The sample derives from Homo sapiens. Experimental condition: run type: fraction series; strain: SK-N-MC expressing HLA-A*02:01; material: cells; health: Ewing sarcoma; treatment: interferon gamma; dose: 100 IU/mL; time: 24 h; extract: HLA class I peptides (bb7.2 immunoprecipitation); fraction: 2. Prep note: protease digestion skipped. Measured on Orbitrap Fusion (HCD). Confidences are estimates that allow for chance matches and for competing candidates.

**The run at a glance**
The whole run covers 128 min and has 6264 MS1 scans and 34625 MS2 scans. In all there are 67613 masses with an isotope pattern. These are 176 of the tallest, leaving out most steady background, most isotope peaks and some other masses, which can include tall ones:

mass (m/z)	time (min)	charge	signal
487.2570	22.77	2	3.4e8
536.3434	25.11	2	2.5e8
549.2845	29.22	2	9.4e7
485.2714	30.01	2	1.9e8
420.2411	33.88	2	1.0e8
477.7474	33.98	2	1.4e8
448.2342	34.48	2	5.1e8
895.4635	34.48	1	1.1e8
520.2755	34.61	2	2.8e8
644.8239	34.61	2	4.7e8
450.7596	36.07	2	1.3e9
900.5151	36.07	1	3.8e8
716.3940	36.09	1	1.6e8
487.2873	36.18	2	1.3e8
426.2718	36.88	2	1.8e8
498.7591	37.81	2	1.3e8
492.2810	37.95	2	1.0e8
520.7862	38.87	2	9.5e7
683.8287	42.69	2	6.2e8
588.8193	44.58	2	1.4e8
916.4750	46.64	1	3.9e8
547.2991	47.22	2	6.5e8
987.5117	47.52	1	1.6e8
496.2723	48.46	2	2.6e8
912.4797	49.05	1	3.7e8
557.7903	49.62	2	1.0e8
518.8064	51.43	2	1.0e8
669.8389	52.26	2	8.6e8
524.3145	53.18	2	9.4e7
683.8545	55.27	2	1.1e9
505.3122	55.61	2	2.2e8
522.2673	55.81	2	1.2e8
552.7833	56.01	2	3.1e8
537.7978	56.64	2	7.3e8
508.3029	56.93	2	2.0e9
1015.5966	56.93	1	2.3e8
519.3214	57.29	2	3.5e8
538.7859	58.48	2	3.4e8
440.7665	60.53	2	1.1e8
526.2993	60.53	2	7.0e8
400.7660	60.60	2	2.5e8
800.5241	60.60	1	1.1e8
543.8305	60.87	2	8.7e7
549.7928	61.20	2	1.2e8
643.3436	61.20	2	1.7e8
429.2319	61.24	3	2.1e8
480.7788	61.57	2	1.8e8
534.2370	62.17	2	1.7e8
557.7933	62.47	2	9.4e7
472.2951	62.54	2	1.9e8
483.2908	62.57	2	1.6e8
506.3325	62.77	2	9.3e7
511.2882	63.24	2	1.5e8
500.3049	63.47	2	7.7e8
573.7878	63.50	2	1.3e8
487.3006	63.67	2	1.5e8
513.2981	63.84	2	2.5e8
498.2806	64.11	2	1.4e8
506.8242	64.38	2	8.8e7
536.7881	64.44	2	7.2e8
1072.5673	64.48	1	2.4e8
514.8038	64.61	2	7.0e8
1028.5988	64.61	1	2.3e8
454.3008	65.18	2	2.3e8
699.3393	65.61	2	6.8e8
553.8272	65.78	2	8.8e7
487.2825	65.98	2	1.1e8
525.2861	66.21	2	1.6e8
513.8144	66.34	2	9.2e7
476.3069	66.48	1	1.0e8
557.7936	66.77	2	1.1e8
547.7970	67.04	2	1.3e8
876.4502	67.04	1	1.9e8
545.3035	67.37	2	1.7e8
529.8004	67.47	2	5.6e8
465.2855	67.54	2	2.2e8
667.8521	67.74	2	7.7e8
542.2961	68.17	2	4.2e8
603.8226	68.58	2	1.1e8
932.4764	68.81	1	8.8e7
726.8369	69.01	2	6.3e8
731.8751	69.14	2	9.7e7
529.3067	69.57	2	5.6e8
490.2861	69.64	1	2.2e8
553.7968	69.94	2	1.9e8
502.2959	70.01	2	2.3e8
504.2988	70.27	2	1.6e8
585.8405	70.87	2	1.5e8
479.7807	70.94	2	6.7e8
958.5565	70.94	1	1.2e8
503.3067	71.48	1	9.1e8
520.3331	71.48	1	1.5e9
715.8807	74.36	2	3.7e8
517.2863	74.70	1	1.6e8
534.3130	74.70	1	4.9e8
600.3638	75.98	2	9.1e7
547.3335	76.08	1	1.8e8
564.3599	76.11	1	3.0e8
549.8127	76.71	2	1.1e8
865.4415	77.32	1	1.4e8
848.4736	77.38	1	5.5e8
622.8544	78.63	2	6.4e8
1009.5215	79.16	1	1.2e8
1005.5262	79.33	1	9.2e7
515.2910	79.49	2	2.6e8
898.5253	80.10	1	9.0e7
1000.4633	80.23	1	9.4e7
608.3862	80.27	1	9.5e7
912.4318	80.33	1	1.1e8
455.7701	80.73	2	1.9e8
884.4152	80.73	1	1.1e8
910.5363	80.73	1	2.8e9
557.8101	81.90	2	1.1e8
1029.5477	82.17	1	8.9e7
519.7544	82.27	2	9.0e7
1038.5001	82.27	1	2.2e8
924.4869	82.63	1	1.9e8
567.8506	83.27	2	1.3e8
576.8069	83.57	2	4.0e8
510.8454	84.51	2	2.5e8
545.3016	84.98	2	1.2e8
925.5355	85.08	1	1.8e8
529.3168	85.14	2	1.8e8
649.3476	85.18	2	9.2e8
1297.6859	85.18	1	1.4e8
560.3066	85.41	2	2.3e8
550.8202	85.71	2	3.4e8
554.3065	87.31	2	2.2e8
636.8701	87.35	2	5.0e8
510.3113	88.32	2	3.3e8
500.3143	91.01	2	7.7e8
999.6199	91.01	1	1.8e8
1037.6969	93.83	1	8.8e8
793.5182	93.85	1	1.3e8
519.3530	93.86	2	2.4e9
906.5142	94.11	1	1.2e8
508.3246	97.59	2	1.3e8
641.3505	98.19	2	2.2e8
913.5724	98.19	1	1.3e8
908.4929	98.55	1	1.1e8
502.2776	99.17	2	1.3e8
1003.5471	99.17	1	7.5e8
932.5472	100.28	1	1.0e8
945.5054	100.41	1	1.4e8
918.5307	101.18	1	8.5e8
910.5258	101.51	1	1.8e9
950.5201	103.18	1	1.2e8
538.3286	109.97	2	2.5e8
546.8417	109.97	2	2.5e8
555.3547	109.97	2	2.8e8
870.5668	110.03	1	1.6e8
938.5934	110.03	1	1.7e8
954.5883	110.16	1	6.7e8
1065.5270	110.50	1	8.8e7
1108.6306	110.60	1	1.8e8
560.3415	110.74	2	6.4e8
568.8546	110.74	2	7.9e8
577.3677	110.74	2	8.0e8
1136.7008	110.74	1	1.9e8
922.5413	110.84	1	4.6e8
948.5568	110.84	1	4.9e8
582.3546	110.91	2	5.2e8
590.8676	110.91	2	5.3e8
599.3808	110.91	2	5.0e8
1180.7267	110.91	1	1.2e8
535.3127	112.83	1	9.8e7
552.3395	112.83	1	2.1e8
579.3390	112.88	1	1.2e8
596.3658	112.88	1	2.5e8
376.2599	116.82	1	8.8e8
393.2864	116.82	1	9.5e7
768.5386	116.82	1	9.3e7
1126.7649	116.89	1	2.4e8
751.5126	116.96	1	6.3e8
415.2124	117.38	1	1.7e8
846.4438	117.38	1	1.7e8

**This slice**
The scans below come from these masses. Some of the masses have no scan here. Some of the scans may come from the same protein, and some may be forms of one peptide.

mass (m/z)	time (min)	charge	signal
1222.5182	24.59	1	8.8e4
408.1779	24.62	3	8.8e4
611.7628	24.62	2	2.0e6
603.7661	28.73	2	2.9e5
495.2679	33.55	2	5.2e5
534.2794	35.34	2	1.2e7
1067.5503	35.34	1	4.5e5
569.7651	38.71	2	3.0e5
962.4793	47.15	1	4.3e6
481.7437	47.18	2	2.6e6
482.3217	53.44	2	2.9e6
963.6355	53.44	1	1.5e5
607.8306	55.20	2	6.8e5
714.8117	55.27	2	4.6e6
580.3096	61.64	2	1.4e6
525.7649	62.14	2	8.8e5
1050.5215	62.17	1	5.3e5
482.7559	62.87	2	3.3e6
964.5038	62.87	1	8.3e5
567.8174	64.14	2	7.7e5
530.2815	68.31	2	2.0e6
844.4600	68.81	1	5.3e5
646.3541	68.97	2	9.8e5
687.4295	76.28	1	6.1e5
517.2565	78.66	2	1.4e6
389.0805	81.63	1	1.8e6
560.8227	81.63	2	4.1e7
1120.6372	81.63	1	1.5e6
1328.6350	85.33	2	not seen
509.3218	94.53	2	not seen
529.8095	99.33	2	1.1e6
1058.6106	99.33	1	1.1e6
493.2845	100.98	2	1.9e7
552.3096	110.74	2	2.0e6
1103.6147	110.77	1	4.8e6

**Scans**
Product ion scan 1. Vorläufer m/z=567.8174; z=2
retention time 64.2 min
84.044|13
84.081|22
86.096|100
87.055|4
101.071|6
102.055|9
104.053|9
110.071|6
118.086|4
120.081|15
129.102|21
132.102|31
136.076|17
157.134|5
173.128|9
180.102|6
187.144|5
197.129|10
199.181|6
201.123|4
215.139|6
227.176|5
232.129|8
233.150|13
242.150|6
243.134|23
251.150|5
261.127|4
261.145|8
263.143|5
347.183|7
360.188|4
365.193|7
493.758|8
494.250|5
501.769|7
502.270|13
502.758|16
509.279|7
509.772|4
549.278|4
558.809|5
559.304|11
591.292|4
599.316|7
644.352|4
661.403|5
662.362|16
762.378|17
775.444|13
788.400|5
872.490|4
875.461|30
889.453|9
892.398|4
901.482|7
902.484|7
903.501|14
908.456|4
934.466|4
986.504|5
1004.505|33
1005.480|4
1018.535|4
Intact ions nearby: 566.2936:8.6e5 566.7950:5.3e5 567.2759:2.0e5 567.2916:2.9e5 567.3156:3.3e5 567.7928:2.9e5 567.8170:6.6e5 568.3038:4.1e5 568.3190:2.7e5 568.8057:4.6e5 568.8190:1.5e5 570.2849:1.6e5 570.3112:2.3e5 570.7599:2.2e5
Peak identities:
84.044	imm Q-NH3
86.096	imm L/I
87.055	imm N
101.071	imm Q
110.071	imm H
118.086	y1
232.129	y2
251.150	b2
347.183	b3-H2O
360.188	y3
365.193	b3
509.279	b9^2
549.278	b5
558.809	precursor-H2O^2
559.304	precursor-NH3^2
644.352	b6-H2O
662.362	b6
775.444	b7
903.501	b8
First choice: HLNPSLLQNV (confidence 99%)

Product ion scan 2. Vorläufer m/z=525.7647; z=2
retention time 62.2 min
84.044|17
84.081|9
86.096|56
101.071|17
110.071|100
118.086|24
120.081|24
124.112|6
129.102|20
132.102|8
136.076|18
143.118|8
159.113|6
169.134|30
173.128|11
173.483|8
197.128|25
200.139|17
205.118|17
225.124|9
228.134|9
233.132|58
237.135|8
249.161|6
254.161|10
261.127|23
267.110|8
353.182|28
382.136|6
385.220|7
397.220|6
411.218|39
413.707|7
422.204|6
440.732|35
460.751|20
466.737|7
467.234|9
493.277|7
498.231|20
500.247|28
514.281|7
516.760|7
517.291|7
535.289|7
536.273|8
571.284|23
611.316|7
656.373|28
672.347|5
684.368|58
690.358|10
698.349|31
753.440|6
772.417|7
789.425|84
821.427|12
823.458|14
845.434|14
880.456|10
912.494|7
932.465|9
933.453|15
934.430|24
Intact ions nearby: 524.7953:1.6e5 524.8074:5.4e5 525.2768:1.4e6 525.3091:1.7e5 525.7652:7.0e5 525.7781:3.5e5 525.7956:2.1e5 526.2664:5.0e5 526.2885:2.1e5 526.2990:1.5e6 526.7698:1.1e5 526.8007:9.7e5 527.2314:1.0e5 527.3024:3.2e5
Peak identities:
84.044	a1
86.096	imm L/I
101.071	imm Q
110.071	imm H
118.086	y1
197.128	a2
225.124	b2
353.182	b3
413.707	y7^2
422.204	b4-H2O
498.231	y4
516.760	precursor-H2O^2
535.289	b5-H2O
536.273	b5-NH3
611.316	y5
672.347	b6-H2O
690.358	b6
698.349	y6
First choice: (pyro)-QLQSIHENV (confidence 99%)
Likely interfering peptide: RLDDAIHVL (2+, m/z 526.30): y1 132.102, b3 385.220, b4 500.247, b5 571.284, b6 684.368, b7 821.427

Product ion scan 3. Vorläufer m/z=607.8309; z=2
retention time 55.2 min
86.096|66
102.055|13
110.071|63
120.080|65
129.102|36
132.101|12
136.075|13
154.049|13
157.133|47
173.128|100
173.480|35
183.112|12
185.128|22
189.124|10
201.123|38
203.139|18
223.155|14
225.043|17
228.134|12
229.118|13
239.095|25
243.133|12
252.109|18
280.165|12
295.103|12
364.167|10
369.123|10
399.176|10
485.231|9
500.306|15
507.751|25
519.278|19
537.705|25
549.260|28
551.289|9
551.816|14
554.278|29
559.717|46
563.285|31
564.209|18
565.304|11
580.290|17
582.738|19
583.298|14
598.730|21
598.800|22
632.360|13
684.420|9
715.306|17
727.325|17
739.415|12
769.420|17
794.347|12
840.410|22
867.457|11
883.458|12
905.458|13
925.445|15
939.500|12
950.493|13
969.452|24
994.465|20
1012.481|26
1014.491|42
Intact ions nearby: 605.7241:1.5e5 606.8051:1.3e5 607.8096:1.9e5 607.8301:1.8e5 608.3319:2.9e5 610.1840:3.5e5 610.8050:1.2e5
Peak identities:
86.096	imm L/I
110.071	imm H
120.080	imm F
132.101	y1
157.133	a2
185.128	b2
189.124	y2
399.176	int(FNH)
519.278	y5
583.298	b5
632.360	y6
769.420	y7
883.458	y8
939.500	b8
First choice: ALFNHIDKSGL (confidence 99%)

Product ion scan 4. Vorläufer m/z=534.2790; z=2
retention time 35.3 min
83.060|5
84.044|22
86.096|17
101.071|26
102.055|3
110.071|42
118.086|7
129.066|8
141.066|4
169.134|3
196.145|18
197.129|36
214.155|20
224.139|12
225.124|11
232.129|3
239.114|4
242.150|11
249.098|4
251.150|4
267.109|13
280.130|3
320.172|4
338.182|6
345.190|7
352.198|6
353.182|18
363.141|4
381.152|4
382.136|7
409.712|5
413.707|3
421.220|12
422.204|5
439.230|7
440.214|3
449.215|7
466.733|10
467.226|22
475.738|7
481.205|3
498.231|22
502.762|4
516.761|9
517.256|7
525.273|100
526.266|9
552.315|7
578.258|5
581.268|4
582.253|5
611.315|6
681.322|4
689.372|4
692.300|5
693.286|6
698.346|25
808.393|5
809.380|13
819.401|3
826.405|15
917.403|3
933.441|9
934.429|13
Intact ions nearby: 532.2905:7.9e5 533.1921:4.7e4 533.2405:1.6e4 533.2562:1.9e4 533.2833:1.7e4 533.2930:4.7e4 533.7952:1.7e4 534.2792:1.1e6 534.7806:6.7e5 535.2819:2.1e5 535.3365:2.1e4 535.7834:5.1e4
Relative to scan 2, this peptide measures about 17.03 Da heavier. Shared peaks include that scan's y1, y4, y5, y6 and y7^2. Shifted by that mass: that scan's b2 to 242.150.
Peak identities:
84.044	imm E-H2O
86.096	imm L/I
101.071	a1
102.055	imm E
110.071	imm H
118.086	y1
214.155	a2
224.139	b2-H2O
225.124	b2-NH3
232.129	y2
239.114	int(HE-CO)
242.150	b2
249.098	int(HE-H2O)
251.150	int(IH)
267.109	int(HE)
320.172	int(SIH-H2O)
338.182	int(SIH)
345.190	b6-H2O^2
352.198	b3-H2O
353.182	b3-NH3
363.141	int(HEN-H2O)
381.152	int(HEN)
409.712	b7-H2O^2
413.707	y7^2
439.230	b4-H2O
440.214	b4-NH3
466.733	b8-H2O^2
467.226	b8-NH3^2
475.738	b8^2
481.205	y4-NH3
498.231	y4
525.273	precursor-H2O^2
552.315	b5-H2O
611.315	y5
681.322	y6-NH3
689.372	b6-H2O
698.346	y6
808.393	y7-H2O
809.380	y7-NH3
819.401	b7-NH3
826.405	y7
933.441	b8-NH3
First choice: QLQSIHENV (confidence 99%)

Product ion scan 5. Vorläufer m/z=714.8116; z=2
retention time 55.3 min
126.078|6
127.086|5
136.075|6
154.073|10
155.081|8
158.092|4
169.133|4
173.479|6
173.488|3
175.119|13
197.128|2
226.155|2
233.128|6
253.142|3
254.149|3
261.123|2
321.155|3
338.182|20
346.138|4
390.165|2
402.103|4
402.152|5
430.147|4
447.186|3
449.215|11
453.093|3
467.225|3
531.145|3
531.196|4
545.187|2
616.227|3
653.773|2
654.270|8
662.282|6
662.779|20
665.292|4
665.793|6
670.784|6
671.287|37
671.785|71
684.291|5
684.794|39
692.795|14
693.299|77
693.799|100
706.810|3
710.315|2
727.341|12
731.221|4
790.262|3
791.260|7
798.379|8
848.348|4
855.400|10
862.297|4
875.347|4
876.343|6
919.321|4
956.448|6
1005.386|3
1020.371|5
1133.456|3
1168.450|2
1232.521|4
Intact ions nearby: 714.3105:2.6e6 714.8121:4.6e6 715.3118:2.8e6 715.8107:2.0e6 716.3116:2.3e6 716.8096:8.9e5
Peak identities: none
First choice: unassigned

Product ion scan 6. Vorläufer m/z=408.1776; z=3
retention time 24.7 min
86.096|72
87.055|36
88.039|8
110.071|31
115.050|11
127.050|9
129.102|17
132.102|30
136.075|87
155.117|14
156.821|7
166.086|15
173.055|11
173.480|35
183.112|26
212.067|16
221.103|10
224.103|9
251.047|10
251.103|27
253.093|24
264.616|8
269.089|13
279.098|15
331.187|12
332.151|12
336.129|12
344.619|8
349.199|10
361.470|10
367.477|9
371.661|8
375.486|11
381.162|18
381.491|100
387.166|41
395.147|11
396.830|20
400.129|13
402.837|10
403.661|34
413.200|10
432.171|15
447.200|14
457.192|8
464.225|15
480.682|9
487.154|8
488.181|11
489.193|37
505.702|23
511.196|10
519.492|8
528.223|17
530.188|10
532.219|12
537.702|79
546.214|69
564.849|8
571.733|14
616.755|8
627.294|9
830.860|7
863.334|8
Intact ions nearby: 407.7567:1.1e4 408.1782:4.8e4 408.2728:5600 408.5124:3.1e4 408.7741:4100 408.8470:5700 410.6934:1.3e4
Peak identities:
86.096	imm L/I
87.055	imm N
88.039	imm D
110.071	imm H
132.102	y1
136.075	imm Y
173.055	int(DG)
251.103	int(DY-CO)
253.093	int(HD)
264.616	b4^2
279.098	int(DY)
349.199	b3-CH4SO
395.147	b6-NH3^2
400.129	int(M(ox)HD)
403.661	b6^2
413.200	b3
432.171	b7^2
464.225	b4-CH4SO
480.682	b8-NH3^2
489.193	b8^2
511.196	b4-NH3
528.223	b4
537.702	b9-NH3^2
546.214	b9^2
863.334	b7
First choice: KM(ox)HDYDGNNL (confidence 99%)

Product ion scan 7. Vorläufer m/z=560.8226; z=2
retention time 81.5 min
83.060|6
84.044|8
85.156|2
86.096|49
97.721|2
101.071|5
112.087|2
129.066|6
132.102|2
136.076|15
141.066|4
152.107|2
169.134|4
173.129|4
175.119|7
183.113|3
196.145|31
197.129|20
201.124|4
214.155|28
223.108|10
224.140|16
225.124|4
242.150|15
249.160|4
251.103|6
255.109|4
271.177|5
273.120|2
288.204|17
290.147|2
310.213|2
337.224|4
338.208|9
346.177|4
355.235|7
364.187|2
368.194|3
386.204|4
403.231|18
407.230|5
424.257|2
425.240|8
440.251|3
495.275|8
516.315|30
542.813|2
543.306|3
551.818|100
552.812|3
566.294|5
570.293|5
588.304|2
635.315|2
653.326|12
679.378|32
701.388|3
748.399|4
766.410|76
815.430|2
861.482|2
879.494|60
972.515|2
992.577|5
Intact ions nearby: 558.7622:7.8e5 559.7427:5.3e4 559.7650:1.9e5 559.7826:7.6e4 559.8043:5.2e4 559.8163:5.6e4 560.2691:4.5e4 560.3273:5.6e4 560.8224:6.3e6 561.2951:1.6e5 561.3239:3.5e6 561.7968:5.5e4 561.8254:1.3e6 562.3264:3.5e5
Peak identities:
84.044	imm Q-NH3
86.096	imm L/I
101.071	a1
112.087	imm R-NH3
132.102	y1
136.076	imm Y
173.129	int(LS-CO)
183.113	int(LS-H2O)
201.124	int(LS)
214.155	a2
223.108	int(SY-CO)
224.140	b2-H2O
225.124	b2-NH3
242.150	b2
251.103	int(SY)
271.177	y2-NH3
288.204	y2
337.224	b3-H2O
338.208	b3-NH3
346.177	int(LSY-H2O)
355.235	b3
364.187	int(LSY)
386.204	y3-NH3
403.231	y3
424.257	b4-H2O
425.240	b4-NH3
440.251	y7^2
495.275	b8^2
516.315	y4
551.818	precursor-H2O^2
588.304	b5-NH3
679.378	y5
701.388	b6-NH3
748.399	y6-H2O
766.410	y6
815.430	b7-H2O
861.482	y7-H2O
879.494	y7
972.515	b8-NH3
992.577	y8
First choice: QLLSYIDRL (confidence 99%)

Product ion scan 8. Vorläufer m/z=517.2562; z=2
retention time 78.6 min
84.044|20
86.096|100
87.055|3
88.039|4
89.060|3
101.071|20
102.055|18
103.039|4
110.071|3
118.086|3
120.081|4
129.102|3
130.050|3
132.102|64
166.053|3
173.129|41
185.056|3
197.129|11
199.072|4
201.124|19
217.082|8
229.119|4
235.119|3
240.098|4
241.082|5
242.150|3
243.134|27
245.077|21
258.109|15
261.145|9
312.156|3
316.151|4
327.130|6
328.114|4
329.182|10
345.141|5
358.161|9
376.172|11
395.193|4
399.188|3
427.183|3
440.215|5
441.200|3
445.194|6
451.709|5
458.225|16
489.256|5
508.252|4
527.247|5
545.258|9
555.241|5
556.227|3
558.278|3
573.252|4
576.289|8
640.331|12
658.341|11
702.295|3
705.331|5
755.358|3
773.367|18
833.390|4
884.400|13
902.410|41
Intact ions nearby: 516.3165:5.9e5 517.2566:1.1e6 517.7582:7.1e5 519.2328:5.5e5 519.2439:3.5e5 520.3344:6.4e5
Peak identities:
84.044	imm E-H2O
86.096	imm L/I
88.039	imm D
101.071	imm Q
102.055	imm E
132.102	y1
173.129	int(LS-CO)
199.072	b2-H2O
201.124	int(LS)
217.082	b2
229.119	int(LD)
240.098	int(EQ-H2O)
242.150	int(QL)
243.134	y2-H2O
245.077	int(DE)
258.109	int(EQ)
261.145	y2
316.151	int(SLD)
327.130	b3-H2O
328.114	b3-NH3
329.182	int(QLS)
345.141	b3
358.161	y3-H2O
376.172	y3
440.215	b4-H2O
441.200	b4-NH3
445.194	int(SLDE)
458.225	b4
489.256	y4
508.252	precursor-H2O^2
527.247	b5-H2O
545.258	b5
558.278	y5-H2O
576.289	y5
640.331	b6-H2O
658.341	b6
755.358	b7-H2O
773.367	b7
884.400	b8-H2O
902.410	b8
First choice: SEQLSLDEL (confidence 70%); SLQESLDEL (confidence 20%)
Different peptides fit this precursor.

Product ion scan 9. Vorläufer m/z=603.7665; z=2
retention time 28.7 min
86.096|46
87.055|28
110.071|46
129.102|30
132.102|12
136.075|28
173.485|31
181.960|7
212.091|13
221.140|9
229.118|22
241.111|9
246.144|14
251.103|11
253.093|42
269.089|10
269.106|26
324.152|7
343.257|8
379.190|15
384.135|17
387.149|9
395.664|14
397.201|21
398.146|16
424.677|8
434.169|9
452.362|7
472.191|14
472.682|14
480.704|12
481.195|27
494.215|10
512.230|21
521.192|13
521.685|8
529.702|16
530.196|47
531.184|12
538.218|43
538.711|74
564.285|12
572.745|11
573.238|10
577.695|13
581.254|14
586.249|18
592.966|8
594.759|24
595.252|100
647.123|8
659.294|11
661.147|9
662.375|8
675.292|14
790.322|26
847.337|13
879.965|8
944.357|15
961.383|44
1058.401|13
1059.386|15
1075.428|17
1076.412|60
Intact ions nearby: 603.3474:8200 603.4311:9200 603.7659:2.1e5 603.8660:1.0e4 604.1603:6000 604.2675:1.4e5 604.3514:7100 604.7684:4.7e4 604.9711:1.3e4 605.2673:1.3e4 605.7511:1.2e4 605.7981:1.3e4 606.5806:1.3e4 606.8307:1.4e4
Compared with scan 6, this peptide measures about 15.99 Da lighter. The peaks in common include scan 6's y1. Shifted by that mass, divided by the ion's charge: that scan's b3 to 397.201, b4 to 512.230, b6^2 to 395.664, b7 to 847.337, b8^2 to 481.195.
Peak identities:
86.096	imm L/I
87.055	imm N
110.071	imm H
132.102	y1
136.075	imm Y
229.118	y2-NH3
241.111	int(MH-CO)
246.144	y2
253.093	int(HD)
269.106	int(MH)
379.190	b3-H2O
384.135	int(MHD)
387.149	b6-NH3^2
395.664	b6^2
397.201	b3
472.191	b8-H2O^2
472.682	b8-NH3^2
481.195	b8^2
494.215	b4-H2O
512.230	b4
529.702	b9-NH3^2
531.184	int(HDYD)
538.218	b9^2
594.759	precursor-H2O^2
595.252	precursor-NH3^2
675.292	b5
790.322	b6
847.337	b7
944.357	b8-NH3
961.383	b8
1058.401	b9-NH3
1075.428	b9
First choice: KMHDYDGNNL (confidence 99%)

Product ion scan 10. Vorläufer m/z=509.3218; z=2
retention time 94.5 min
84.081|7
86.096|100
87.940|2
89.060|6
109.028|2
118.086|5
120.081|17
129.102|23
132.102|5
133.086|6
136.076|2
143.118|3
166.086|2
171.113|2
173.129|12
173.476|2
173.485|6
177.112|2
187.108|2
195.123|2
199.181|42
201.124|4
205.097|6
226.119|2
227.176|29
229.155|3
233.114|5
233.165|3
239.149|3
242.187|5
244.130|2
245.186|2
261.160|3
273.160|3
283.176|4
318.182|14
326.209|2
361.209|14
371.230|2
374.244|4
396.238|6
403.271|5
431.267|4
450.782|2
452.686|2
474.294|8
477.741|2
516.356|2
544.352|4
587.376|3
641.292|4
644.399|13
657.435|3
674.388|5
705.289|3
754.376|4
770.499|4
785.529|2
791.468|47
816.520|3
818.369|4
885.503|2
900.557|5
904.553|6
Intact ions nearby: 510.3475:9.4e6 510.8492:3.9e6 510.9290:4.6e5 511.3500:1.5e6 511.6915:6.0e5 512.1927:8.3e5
Peak identities:
84.081	imm K-NH3
86.096	imm L/I
118.086	y1
120.081	imm F
143.118	int(GL-CO)
171.113	int(GL)
199.181	a2
205.097	int(FG)
227.176	b2
233.114	y2
233.165	int(LF-CO)
242.187	int(IK)
244.130	int(KD)
261.160	int(LF)
318.182	int(LFG)
361.209	y3
374.244	b3
396.238	y7^2
403.271	a4
431.267	b4
450.782	b8^2
474.294	y4
516.356	a5
544.352	b5
587.376	y5
644.399	y6
657.435	b6
785.529	b7
791.468	y7
900.557	b8
904.553	y8
First choice: ILFGLIKDV (confidence 99%)

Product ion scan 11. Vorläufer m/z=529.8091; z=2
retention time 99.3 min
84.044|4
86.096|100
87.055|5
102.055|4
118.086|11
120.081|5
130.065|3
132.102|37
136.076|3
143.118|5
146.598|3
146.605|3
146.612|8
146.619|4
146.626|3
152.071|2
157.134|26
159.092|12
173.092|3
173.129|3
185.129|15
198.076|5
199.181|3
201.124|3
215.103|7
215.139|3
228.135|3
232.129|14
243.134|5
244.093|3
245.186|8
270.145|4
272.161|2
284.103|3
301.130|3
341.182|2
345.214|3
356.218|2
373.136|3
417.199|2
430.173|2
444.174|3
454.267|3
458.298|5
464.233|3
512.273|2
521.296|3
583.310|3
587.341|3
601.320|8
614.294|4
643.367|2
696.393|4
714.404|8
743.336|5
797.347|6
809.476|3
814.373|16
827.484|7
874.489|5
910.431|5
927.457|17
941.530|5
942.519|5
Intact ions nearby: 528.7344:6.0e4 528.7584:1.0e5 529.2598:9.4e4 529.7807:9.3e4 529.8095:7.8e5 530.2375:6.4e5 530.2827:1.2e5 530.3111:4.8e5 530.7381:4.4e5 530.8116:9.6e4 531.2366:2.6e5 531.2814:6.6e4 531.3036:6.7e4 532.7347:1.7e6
Peak identities:
84.044	imm E-H2O
86.096	imm L/I
87.055	imm N
102.055	imm E
118.086	y1
157.134	a2
173.129	int(LS-CO)
185.129	b2
201.124	int(LS)
215.103	y2-NH3
215.139	int(LE-CO)
228.135	int(LN)
232.129	y2
243.134	int(LE)
272.161	b3
341.182	b4-H2O
345.214	y3
356.218	int(LEL)
417.199	int(SSLE)
454.267	b5-H2O
458.298	y4
521.296	precursor-NH3^2
583.310	b6-H2O
587.341	y5
601.320	b6
696.393	b7-H2O
714.404	b7
809.476	b8-H2O
827.484	b8
874.489	y8
941.530	b9
First choice: ALSSLELLNV (confidence 99%)
Likely interfering peptide: ALWNEEALL (2+, m/z 529.78): y1 132.102, y2 245.186, b5 614.294, b6 743.336, b7 814.373, b8 927.457

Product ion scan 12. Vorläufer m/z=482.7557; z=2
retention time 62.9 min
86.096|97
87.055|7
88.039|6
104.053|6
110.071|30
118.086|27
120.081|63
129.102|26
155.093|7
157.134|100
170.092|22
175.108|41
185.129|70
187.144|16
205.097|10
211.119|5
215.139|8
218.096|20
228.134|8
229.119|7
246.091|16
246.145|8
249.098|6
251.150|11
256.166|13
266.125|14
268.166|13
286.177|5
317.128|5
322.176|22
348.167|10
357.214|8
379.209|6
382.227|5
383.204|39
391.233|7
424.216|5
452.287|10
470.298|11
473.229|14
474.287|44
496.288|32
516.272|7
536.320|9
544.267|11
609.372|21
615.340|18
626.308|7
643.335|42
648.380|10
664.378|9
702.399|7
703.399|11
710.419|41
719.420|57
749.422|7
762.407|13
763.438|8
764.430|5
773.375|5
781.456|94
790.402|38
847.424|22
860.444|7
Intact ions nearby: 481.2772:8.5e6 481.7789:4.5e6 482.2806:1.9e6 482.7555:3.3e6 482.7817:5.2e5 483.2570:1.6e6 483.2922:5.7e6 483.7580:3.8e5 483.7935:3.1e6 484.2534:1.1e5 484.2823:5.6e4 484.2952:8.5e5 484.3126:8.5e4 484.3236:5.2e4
Peak identities:
87.055	a1
104.053	imm M
118.086	y1
120.081	imm F
175.108	y2
218.096	a2
246.091	b2
317.128	b3
322.176	y3
424.216	b8^2
473.229	b4
516.272	a5
544.267	b5
615.340	a6
626.308	b6-NH3
643.335	b6
648.380	y6
702.399	y7-NH3
719.420	y7
762.407	a7
773.375	b7-NH3
790.402	b7
847.424	b8
First choice: NMARAVFGV (confidence 99%)
Likely interfering peptide: ALATLIHQV (2+, m/z 483.29): b2 185.129, y2 246.145, b3 256.166, b4 357.214, y3 383.204, b5 470.298, y4 496.288, y5 609.372, y6 710.419, y7 781.456

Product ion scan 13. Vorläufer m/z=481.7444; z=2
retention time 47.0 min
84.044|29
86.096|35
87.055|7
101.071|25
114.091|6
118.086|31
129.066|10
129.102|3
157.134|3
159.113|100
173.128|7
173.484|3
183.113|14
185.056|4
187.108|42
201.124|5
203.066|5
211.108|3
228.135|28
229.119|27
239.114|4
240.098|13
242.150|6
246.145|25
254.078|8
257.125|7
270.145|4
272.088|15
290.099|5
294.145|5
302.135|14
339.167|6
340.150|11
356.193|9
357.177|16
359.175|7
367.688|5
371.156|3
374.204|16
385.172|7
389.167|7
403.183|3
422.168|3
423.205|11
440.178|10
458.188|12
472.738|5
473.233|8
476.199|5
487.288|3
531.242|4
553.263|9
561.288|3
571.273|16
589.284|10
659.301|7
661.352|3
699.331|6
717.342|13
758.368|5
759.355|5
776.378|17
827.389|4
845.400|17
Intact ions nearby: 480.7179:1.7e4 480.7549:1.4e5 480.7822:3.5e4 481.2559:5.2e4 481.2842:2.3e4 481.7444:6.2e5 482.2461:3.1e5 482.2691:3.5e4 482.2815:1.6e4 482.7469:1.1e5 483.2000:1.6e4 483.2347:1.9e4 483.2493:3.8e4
Peak identities:
84.044	imm Q-NH3
86.096	imm L/I
101.071	imm Q
118.086	y1
159.113	a2
173.128	int(SI-CO)
183.113	int(SI-H2O)
185.056	int(DS-H2O)
187.108	b2
201.124	int(SI)
203.066	int(DS)
228.135	y2-H2O
229.119	y2-NH3
242.150	int(IQ)
246.145	y2
257.125	int(QQ)
272.088	int(DSS-H2O)
290.099	int(DSS)
302.135	b3
356.193	y3-H2O
357.177	y3-NH3
371.156	b4-H2O
374.204	y3
389.167	b4
403.183	int(DSSI)
458.188	b5-H2O
472.738	precursor-H2O^2
473.233	precursor-NH3^2
476.199	b5
487.288	y4
561.288	a6
571.273	b6-H2O
589.284	b6
661.352	y6
699.331	b7-H2O
717.342	b7
758.368	y7-H2O
759.355	y7-NH3
776.378	y7
827.389	b8-H2O
845.400	b8
First choice: SVDSSIQQV (confidence 99%)

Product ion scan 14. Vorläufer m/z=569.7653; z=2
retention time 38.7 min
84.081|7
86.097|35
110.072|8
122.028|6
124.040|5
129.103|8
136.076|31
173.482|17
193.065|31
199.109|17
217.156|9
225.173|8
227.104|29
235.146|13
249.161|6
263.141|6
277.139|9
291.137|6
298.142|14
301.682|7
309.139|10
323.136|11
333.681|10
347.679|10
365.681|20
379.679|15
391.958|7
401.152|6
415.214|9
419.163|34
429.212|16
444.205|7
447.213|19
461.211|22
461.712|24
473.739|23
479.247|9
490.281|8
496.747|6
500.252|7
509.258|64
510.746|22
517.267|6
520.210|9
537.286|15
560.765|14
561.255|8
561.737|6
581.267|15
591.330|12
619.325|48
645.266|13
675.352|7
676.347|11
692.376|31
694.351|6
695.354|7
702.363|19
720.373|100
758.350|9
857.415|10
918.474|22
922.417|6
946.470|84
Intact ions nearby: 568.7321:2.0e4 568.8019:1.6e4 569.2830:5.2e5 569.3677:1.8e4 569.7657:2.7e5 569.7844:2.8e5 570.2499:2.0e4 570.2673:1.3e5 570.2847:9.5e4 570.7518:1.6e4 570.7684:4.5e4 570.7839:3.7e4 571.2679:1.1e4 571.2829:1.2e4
Peak identities:
86.097	imm L/I
122.028	y1
136.076	imm Y
193.065	y2
199.109	int(TP)
227.104	int(PE)
298.142	int(PEA)
401.152	y4-H2O
419.163	y4
473.739	b8^2
490.281	b4
500.252	b9-H2O^2
509.258	b9^2
520.210	y5
560.765	precursor-H2O^2
561.255	precursor-NH3^2
591.330	a5
619.325	b5
692.376	a6
702.363	b6-H2O
720.373	b6
918.474	a8
946.470	b8
First choice: RIYGETPEAC (confidence 99%)

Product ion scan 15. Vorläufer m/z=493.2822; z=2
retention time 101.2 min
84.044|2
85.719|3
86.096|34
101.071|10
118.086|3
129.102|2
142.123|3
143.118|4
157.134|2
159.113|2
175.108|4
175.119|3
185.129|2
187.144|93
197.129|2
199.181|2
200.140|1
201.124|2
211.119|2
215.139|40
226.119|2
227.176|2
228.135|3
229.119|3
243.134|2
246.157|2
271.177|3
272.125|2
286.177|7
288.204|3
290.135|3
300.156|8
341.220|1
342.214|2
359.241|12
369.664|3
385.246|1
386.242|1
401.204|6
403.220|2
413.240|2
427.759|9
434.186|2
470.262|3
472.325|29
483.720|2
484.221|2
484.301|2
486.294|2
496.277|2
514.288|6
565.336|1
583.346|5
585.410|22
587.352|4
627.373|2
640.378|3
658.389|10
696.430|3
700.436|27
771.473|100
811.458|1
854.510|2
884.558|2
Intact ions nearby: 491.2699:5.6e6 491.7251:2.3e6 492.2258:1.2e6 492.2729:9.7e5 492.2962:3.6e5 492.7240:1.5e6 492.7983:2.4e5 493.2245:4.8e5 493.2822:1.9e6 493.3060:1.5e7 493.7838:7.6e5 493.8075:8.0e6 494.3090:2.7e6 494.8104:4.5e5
Peak identities:
84.044	imm E-H2O
86.096	imm L/I
118.086	y1
175.108	y2
215.139	a2
243.134	b2
272.125	y3-H2O
290.135	y3
403.220	y4
470.262	b4
565.336	b5-H2O
583.346	b5
696.430	b6
811.458	b7
First choice: ELINIIDGV (confidence 95%)

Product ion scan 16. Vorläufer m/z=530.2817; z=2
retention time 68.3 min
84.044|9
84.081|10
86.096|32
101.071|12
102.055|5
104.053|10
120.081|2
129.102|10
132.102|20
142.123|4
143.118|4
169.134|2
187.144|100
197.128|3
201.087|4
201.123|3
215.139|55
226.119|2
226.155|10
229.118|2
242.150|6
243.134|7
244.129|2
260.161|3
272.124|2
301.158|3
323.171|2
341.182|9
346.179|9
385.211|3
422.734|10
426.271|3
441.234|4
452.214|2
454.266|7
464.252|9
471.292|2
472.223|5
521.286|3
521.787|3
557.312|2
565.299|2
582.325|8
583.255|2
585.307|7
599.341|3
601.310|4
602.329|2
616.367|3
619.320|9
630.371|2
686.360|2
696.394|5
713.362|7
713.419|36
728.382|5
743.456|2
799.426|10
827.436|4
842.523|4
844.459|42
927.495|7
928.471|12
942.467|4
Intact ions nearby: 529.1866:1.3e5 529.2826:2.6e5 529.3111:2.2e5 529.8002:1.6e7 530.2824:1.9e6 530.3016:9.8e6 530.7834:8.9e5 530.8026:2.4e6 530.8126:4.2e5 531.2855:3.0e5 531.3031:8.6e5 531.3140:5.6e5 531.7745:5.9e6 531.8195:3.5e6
Peak identities:
84.044	imm E-H2O
84.081	imm K-NH3
86.096	imm L/I
102.055	imm E
132.102	y1
243.134	y2-H2O
599.341	b5
728.382	b6
799.426	b7
928.471	b8
First choice: KLEDLEAEL (confidence 75%); another sequence or form (confidence 25%)
Likely interfering peptide: TIMPKDIQL (2+, m/z 529.80): b2 215.139, y2 260.161, b3 346.179, y5 616.367, b6 686.360, y6 713.419, y7 844.459, b8 927.495

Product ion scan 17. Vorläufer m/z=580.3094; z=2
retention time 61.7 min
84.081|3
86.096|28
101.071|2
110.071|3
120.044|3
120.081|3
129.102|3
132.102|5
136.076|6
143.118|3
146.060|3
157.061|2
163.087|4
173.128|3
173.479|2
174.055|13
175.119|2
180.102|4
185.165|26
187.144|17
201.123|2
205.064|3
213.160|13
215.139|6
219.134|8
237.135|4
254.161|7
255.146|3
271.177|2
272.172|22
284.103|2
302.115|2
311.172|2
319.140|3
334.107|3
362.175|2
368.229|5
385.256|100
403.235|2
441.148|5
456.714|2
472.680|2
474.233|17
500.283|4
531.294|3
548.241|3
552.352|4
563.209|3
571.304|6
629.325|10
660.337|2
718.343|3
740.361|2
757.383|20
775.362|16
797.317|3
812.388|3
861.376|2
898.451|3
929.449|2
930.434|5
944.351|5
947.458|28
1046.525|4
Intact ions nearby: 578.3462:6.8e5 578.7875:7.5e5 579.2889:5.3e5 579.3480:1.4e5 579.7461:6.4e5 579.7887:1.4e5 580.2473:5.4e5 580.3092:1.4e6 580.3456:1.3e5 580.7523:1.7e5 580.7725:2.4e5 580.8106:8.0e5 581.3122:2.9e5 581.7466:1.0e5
Peak identities: none
First choice: unidentified

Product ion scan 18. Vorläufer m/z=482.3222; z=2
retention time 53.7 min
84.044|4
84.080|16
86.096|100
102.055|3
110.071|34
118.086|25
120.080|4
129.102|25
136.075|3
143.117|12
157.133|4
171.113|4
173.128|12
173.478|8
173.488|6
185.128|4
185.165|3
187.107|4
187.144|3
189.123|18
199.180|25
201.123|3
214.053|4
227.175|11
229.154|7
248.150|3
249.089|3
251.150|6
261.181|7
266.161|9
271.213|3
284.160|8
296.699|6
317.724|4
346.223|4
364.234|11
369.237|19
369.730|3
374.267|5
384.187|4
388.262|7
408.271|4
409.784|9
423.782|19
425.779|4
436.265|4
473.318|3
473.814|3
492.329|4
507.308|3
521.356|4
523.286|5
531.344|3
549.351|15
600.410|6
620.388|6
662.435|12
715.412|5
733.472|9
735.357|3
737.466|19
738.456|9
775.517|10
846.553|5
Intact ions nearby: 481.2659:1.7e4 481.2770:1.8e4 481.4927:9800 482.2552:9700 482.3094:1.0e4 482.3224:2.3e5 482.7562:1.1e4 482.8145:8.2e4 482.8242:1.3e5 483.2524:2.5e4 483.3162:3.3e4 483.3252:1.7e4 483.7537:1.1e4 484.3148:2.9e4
Peak identities:
84.080	imm K-NH3
86.096	imm L/I
110.071	imm H
118.086	y1
157.133	int(LA-CO)
171.113	y2-H2O
185.128	int(LA)
189.123	y2
199.180	a2
227.175	b2
251.150	int(LH)
266.161	int(HK)
346.223	b3-H2O
364.234	b3
369.237	y7^2
388.262	b7^2
423.782	b8^2
425.779	y8^2
436.265	int(LHKG)
473.318	precursor-H2O^2
492.329	b4
521.356	a5
531.344	b5-H2O
549.351	b5
600.410	y6
662.435	b6
737.466	y7
775.517	b7
846.553	b8
First choice: LLHKGILAV (confidence 99%)

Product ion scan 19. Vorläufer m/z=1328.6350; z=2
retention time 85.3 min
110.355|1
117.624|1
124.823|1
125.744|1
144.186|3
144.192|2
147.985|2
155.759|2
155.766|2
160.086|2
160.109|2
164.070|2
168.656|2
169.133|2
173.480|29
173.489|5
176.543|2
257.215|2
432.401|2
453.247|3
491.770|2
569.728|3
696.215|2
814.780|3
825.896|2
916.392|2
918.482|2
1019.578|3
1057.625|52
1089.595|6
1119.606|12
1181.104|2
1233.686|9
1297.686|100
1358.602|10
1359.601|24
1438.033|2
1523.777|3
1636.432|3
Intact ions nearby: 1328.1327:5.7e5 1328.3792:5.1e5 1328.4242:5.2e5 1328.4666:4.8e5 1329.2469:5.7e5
Peak identities: none
First choice: no peptide assigned

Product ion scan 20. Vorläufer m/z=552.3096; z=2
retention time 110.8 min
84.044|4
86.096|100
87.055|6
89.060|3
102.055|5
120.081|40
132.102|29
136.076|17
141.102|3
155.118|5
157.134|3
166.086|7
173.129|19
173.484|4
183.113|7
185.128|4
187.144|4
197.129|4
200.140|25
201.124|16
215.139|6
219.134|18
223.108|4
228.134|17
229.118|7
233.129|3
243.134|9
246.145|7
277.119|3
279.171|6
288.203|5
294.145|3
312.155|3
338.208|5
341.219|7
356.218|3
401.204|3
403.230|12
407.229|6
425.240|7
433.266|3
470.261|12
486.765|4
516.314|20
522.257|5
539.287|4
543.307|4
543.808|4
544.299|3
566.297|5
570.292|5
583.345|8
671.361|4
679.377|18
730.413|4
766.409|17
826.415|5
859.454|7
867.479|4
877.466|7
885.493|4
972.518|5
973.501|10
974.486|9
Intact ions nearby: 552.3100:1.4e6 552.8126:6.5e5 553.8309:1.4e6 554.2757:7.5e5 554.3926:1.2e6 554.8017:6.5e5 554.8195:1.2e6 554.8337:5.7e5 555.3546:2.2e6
Relative to scan 7, this peptide measures about 17.03 Da lighter. The peaks in common include scan 7's y1, y2, y3, y4, y5 and y6. Moved by the same mass, divided by the ion's charge: that scan's b3 to 338.208, b8^2 to 486.765.
Peak identities:
84.044	a1
86.096	imm L/I
132.102	y1
136.076	imm Y
173.129	int(LS-CO)
183.113	int(LS-H2O)
197.129	a2
201.124	int(LS)
229.118	int(ID)
288.203	y2
338.208	b3
403.230	y3
407.229	b4-H2O
425.240	b4
486.765	b8^2
516.314	y4
543.307	precursor-H2O^2
543.808	precursor-H2O^2 isotope
570.292	b5-H2O
679.377	y5
766.409	y6
972.518	b8
First choice: (pyro)-QLLSYIDRL (confidence 98%)

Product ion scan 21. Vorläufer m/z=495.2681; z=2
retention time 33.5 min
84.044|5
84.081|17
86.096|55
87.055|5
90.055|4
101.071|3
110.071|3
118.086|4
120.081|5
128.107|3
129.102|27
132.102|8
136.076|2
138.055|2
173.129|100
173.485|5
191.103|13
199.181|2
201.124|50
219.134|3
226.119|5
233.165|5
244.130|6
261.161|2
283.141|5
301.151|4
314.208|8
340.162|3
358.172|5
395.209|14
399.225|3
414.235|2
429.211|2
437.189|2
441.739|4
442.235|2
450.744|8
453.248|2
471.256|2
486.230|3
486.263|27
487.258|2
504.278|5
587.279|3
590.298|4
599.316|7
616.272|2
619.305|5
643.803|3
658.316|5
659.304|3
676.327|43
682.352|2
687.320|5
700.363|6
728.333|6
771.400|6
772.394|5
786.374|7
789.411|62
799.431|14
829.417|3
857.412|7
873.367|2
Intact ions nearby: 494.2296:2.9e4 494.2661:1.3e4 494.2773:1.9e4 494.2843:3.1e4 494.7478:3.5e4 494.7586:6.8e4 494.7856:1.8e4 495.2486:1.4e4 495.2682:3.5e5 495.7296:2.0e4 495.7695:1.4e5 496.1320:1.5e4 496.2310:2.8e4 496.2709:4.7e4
Peak identities:
84.044	imm Q-NH3
84.081	imm K-NH3
86.096	imm L/I
90.055	y1
101.071	imm Q
173.129	a2
191.103	y2
201.124	b2
244.130	y5-NH3^2
301.151	y3-H2O
314.208	b3
358.172	y4-H2O
395.209	y8^2
399.225	int(LLGD)
414.235	int(LGDK)
429.211	int(DKGQ)
441.739	b9-H2O^2
442.235	b9-NH3^2
450.744	b9^2
504.278	y5
619.305	y6
658.316	y7-H2O
659.304	y7-NH3
676.327	y7
771.400	y8-H2O
789.411	y8
799.431	b8
First choice: SLLGDKGQTA (confidence 99%)

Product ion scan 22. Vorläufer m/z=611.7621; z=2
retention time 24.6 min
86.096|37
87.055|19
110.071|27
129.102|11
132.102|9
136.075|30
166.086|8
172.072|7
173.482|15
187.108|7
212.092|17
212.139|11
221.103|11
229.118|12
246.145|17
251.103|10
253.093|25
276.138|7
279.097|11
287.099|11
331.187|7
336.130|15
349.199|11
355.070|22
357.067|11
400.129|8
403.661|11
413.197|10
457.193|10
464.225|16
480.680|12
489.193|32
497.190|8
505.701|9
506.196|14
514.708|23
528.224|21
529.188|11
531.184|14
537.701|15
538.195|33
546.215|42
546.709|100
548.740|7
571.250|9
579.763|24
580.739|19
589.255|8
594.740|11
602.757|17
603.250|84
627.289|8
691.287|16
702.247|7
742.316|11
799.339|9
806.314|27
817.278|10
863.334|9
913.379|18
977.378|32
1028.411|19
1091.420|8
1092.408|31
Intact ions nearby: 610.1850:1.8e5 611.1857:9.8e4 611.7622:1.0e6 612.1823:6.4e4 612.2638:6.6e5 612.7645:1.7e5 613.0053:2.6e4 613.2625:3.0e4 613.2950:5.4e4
The same neutral mass as scan 6, in a different charge state and at about the same time. The peaks in common include scan 6's b3, b4, b6^2, b7, b8^2, b9^2 and y1.
Peak identities:
86.096	imm L/I
87.055	imm N
110.071	imm H
132.102	y1
136.075	imm Y
172.072	int(GN)
212.139	b2-CH4SO
229.118	y2-NH3
246.145	y2
251.103	int(DY-CO)
253.093	int(HD)
276.138	b2
279.097	int(DY)
287.099	int(DGN)
349.199	b3-CH4SO
400.129	int(M(ox)HD)
403.661	b6^2
413.197	b3
464.225	b4-CH4SO
480.680	b8-NH3^2
489.193	b8^2
528.224	b4
531.184	int(HDYD)
537.701	b9-NH3^2
546.215	b9^2
579.763	precursor-CH4SO^2
602.757	precursor-H2O^2
603.250	precursor-NH3^2
627.289	b5-CH4SO
691.287	b5
742.316	b6-CH4SO
799.339	b7-CH4SO
806.314	b6
863.334	b7
913.379	b8-CH4SO
977.378	b8
1091.420	b9
First choice: KM(ox)HDYDGNNL (confidence 99%)

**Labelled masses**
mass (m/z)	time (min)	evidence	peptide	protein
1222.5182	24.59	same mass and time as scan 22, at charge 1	KM(ox)HDYDGNNL	MCFD2
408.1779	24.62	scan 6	KM(ox)HDYDGNNL	MCFD2
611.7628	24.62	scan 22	KM(ox)HDYDGNNL	MCFD2
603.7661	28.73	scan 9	KMHDYDGNNL	MCFD2
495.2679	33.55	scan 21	SLLGDKGQTA	MCM7
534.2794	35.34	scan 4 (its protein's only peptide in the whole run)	QLQSIHENV	NUP58 (rests on one peptide)
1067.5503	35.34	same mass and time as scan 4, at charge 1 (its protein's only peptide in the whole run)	QLQSIHENV	NUP58 (rests on one peptide)
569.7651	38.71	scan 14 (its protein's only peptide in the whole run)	RIYGETPEAC	FXR2 (rests on one peptide)
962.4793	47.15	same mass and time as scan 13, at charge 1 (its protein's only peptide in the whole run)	SVDSSIQQV	GABPB2 (rests on one peptide)
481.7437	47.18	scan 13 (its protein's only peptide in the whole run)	SVDSSIQQV	GABPB2 (rests on one peptide)
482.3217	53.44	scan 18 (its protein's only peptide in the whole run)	LLHKGILAV	SLC39A1 (rests on one peptide)
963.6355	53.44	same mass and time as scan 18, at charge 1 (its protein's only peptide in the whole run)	LLHKGILAV	SLC39A1 (rests on one peptide)
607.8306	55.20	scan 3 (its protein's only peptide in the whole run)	ALFNHIDKSGL	RPAP3 (rests on one peptide)
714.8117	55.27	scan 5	no label	-
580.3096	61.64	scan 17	no label	-
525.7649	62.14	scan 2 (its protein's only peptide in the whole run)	(pyro)-QLQSIHENV	NUP58 (rests on one peptide)
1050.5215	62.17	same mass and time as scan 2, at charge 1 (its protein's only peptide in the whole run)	(pyro)-QLQSIHENV	NUP58 (rests on one peptide)
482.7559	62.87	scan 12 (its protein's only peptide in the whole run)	NMARAVFGV	TMEM70 (rests on one peptide)
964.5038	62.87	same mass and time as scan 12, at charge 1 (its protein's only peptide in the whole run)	NMARAVFGV	TMEM70 (rests on one peptide)
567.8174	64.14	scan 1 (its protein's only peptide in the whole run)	HLNPSLLQNV	PAN2 (rests on one peptide)
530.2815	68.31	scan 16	KLEDLEAEL (uncertain)	DHX16, if the peptide is right
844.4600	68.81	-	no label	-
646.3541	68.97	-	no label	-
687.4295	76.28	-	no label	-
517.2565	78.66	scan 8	SEQLSLDEL (uncertain)	-
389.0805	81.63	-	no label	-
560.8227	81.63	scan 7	QLLSYIDRL	MCM7
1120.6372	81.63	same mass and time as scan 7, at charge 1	QLLSYIDRL	MCM7
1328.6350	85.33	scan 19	no label	-
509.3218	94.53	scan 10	ILFGLIKDV	DHX16
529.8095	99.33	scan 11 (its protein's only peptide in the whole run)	ALSSLELLNV	MYBBP1A (rests on one peptide)
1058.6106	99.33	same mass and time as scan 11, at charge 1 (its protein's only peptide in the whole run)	ALSSLELLNV	MYBBP1A (rests on one peptide)
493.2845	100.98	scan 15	ELINIIDGV	MCFD2
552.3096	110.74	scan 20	(pyro)-QLLSYIDRL	MCM7
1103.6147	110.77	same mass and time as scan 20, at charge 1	(pyro)-QLLSYIDRL	MCM7

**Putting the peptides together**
- Scans 6, 9, 15 and 22: 2 peptides of Multiple coagulation factor deficiency protein 2 (MCFD2, Q8NI22). These scans cover residues 78-87 and 116-124 of its 146 residues.
- Scans 7, 20 and 21: 2 peptides of DNA replication licensing factor MCM7 (MCM7, P33993). These scans cover residues 389-397 and 643-652 of its 719 residues.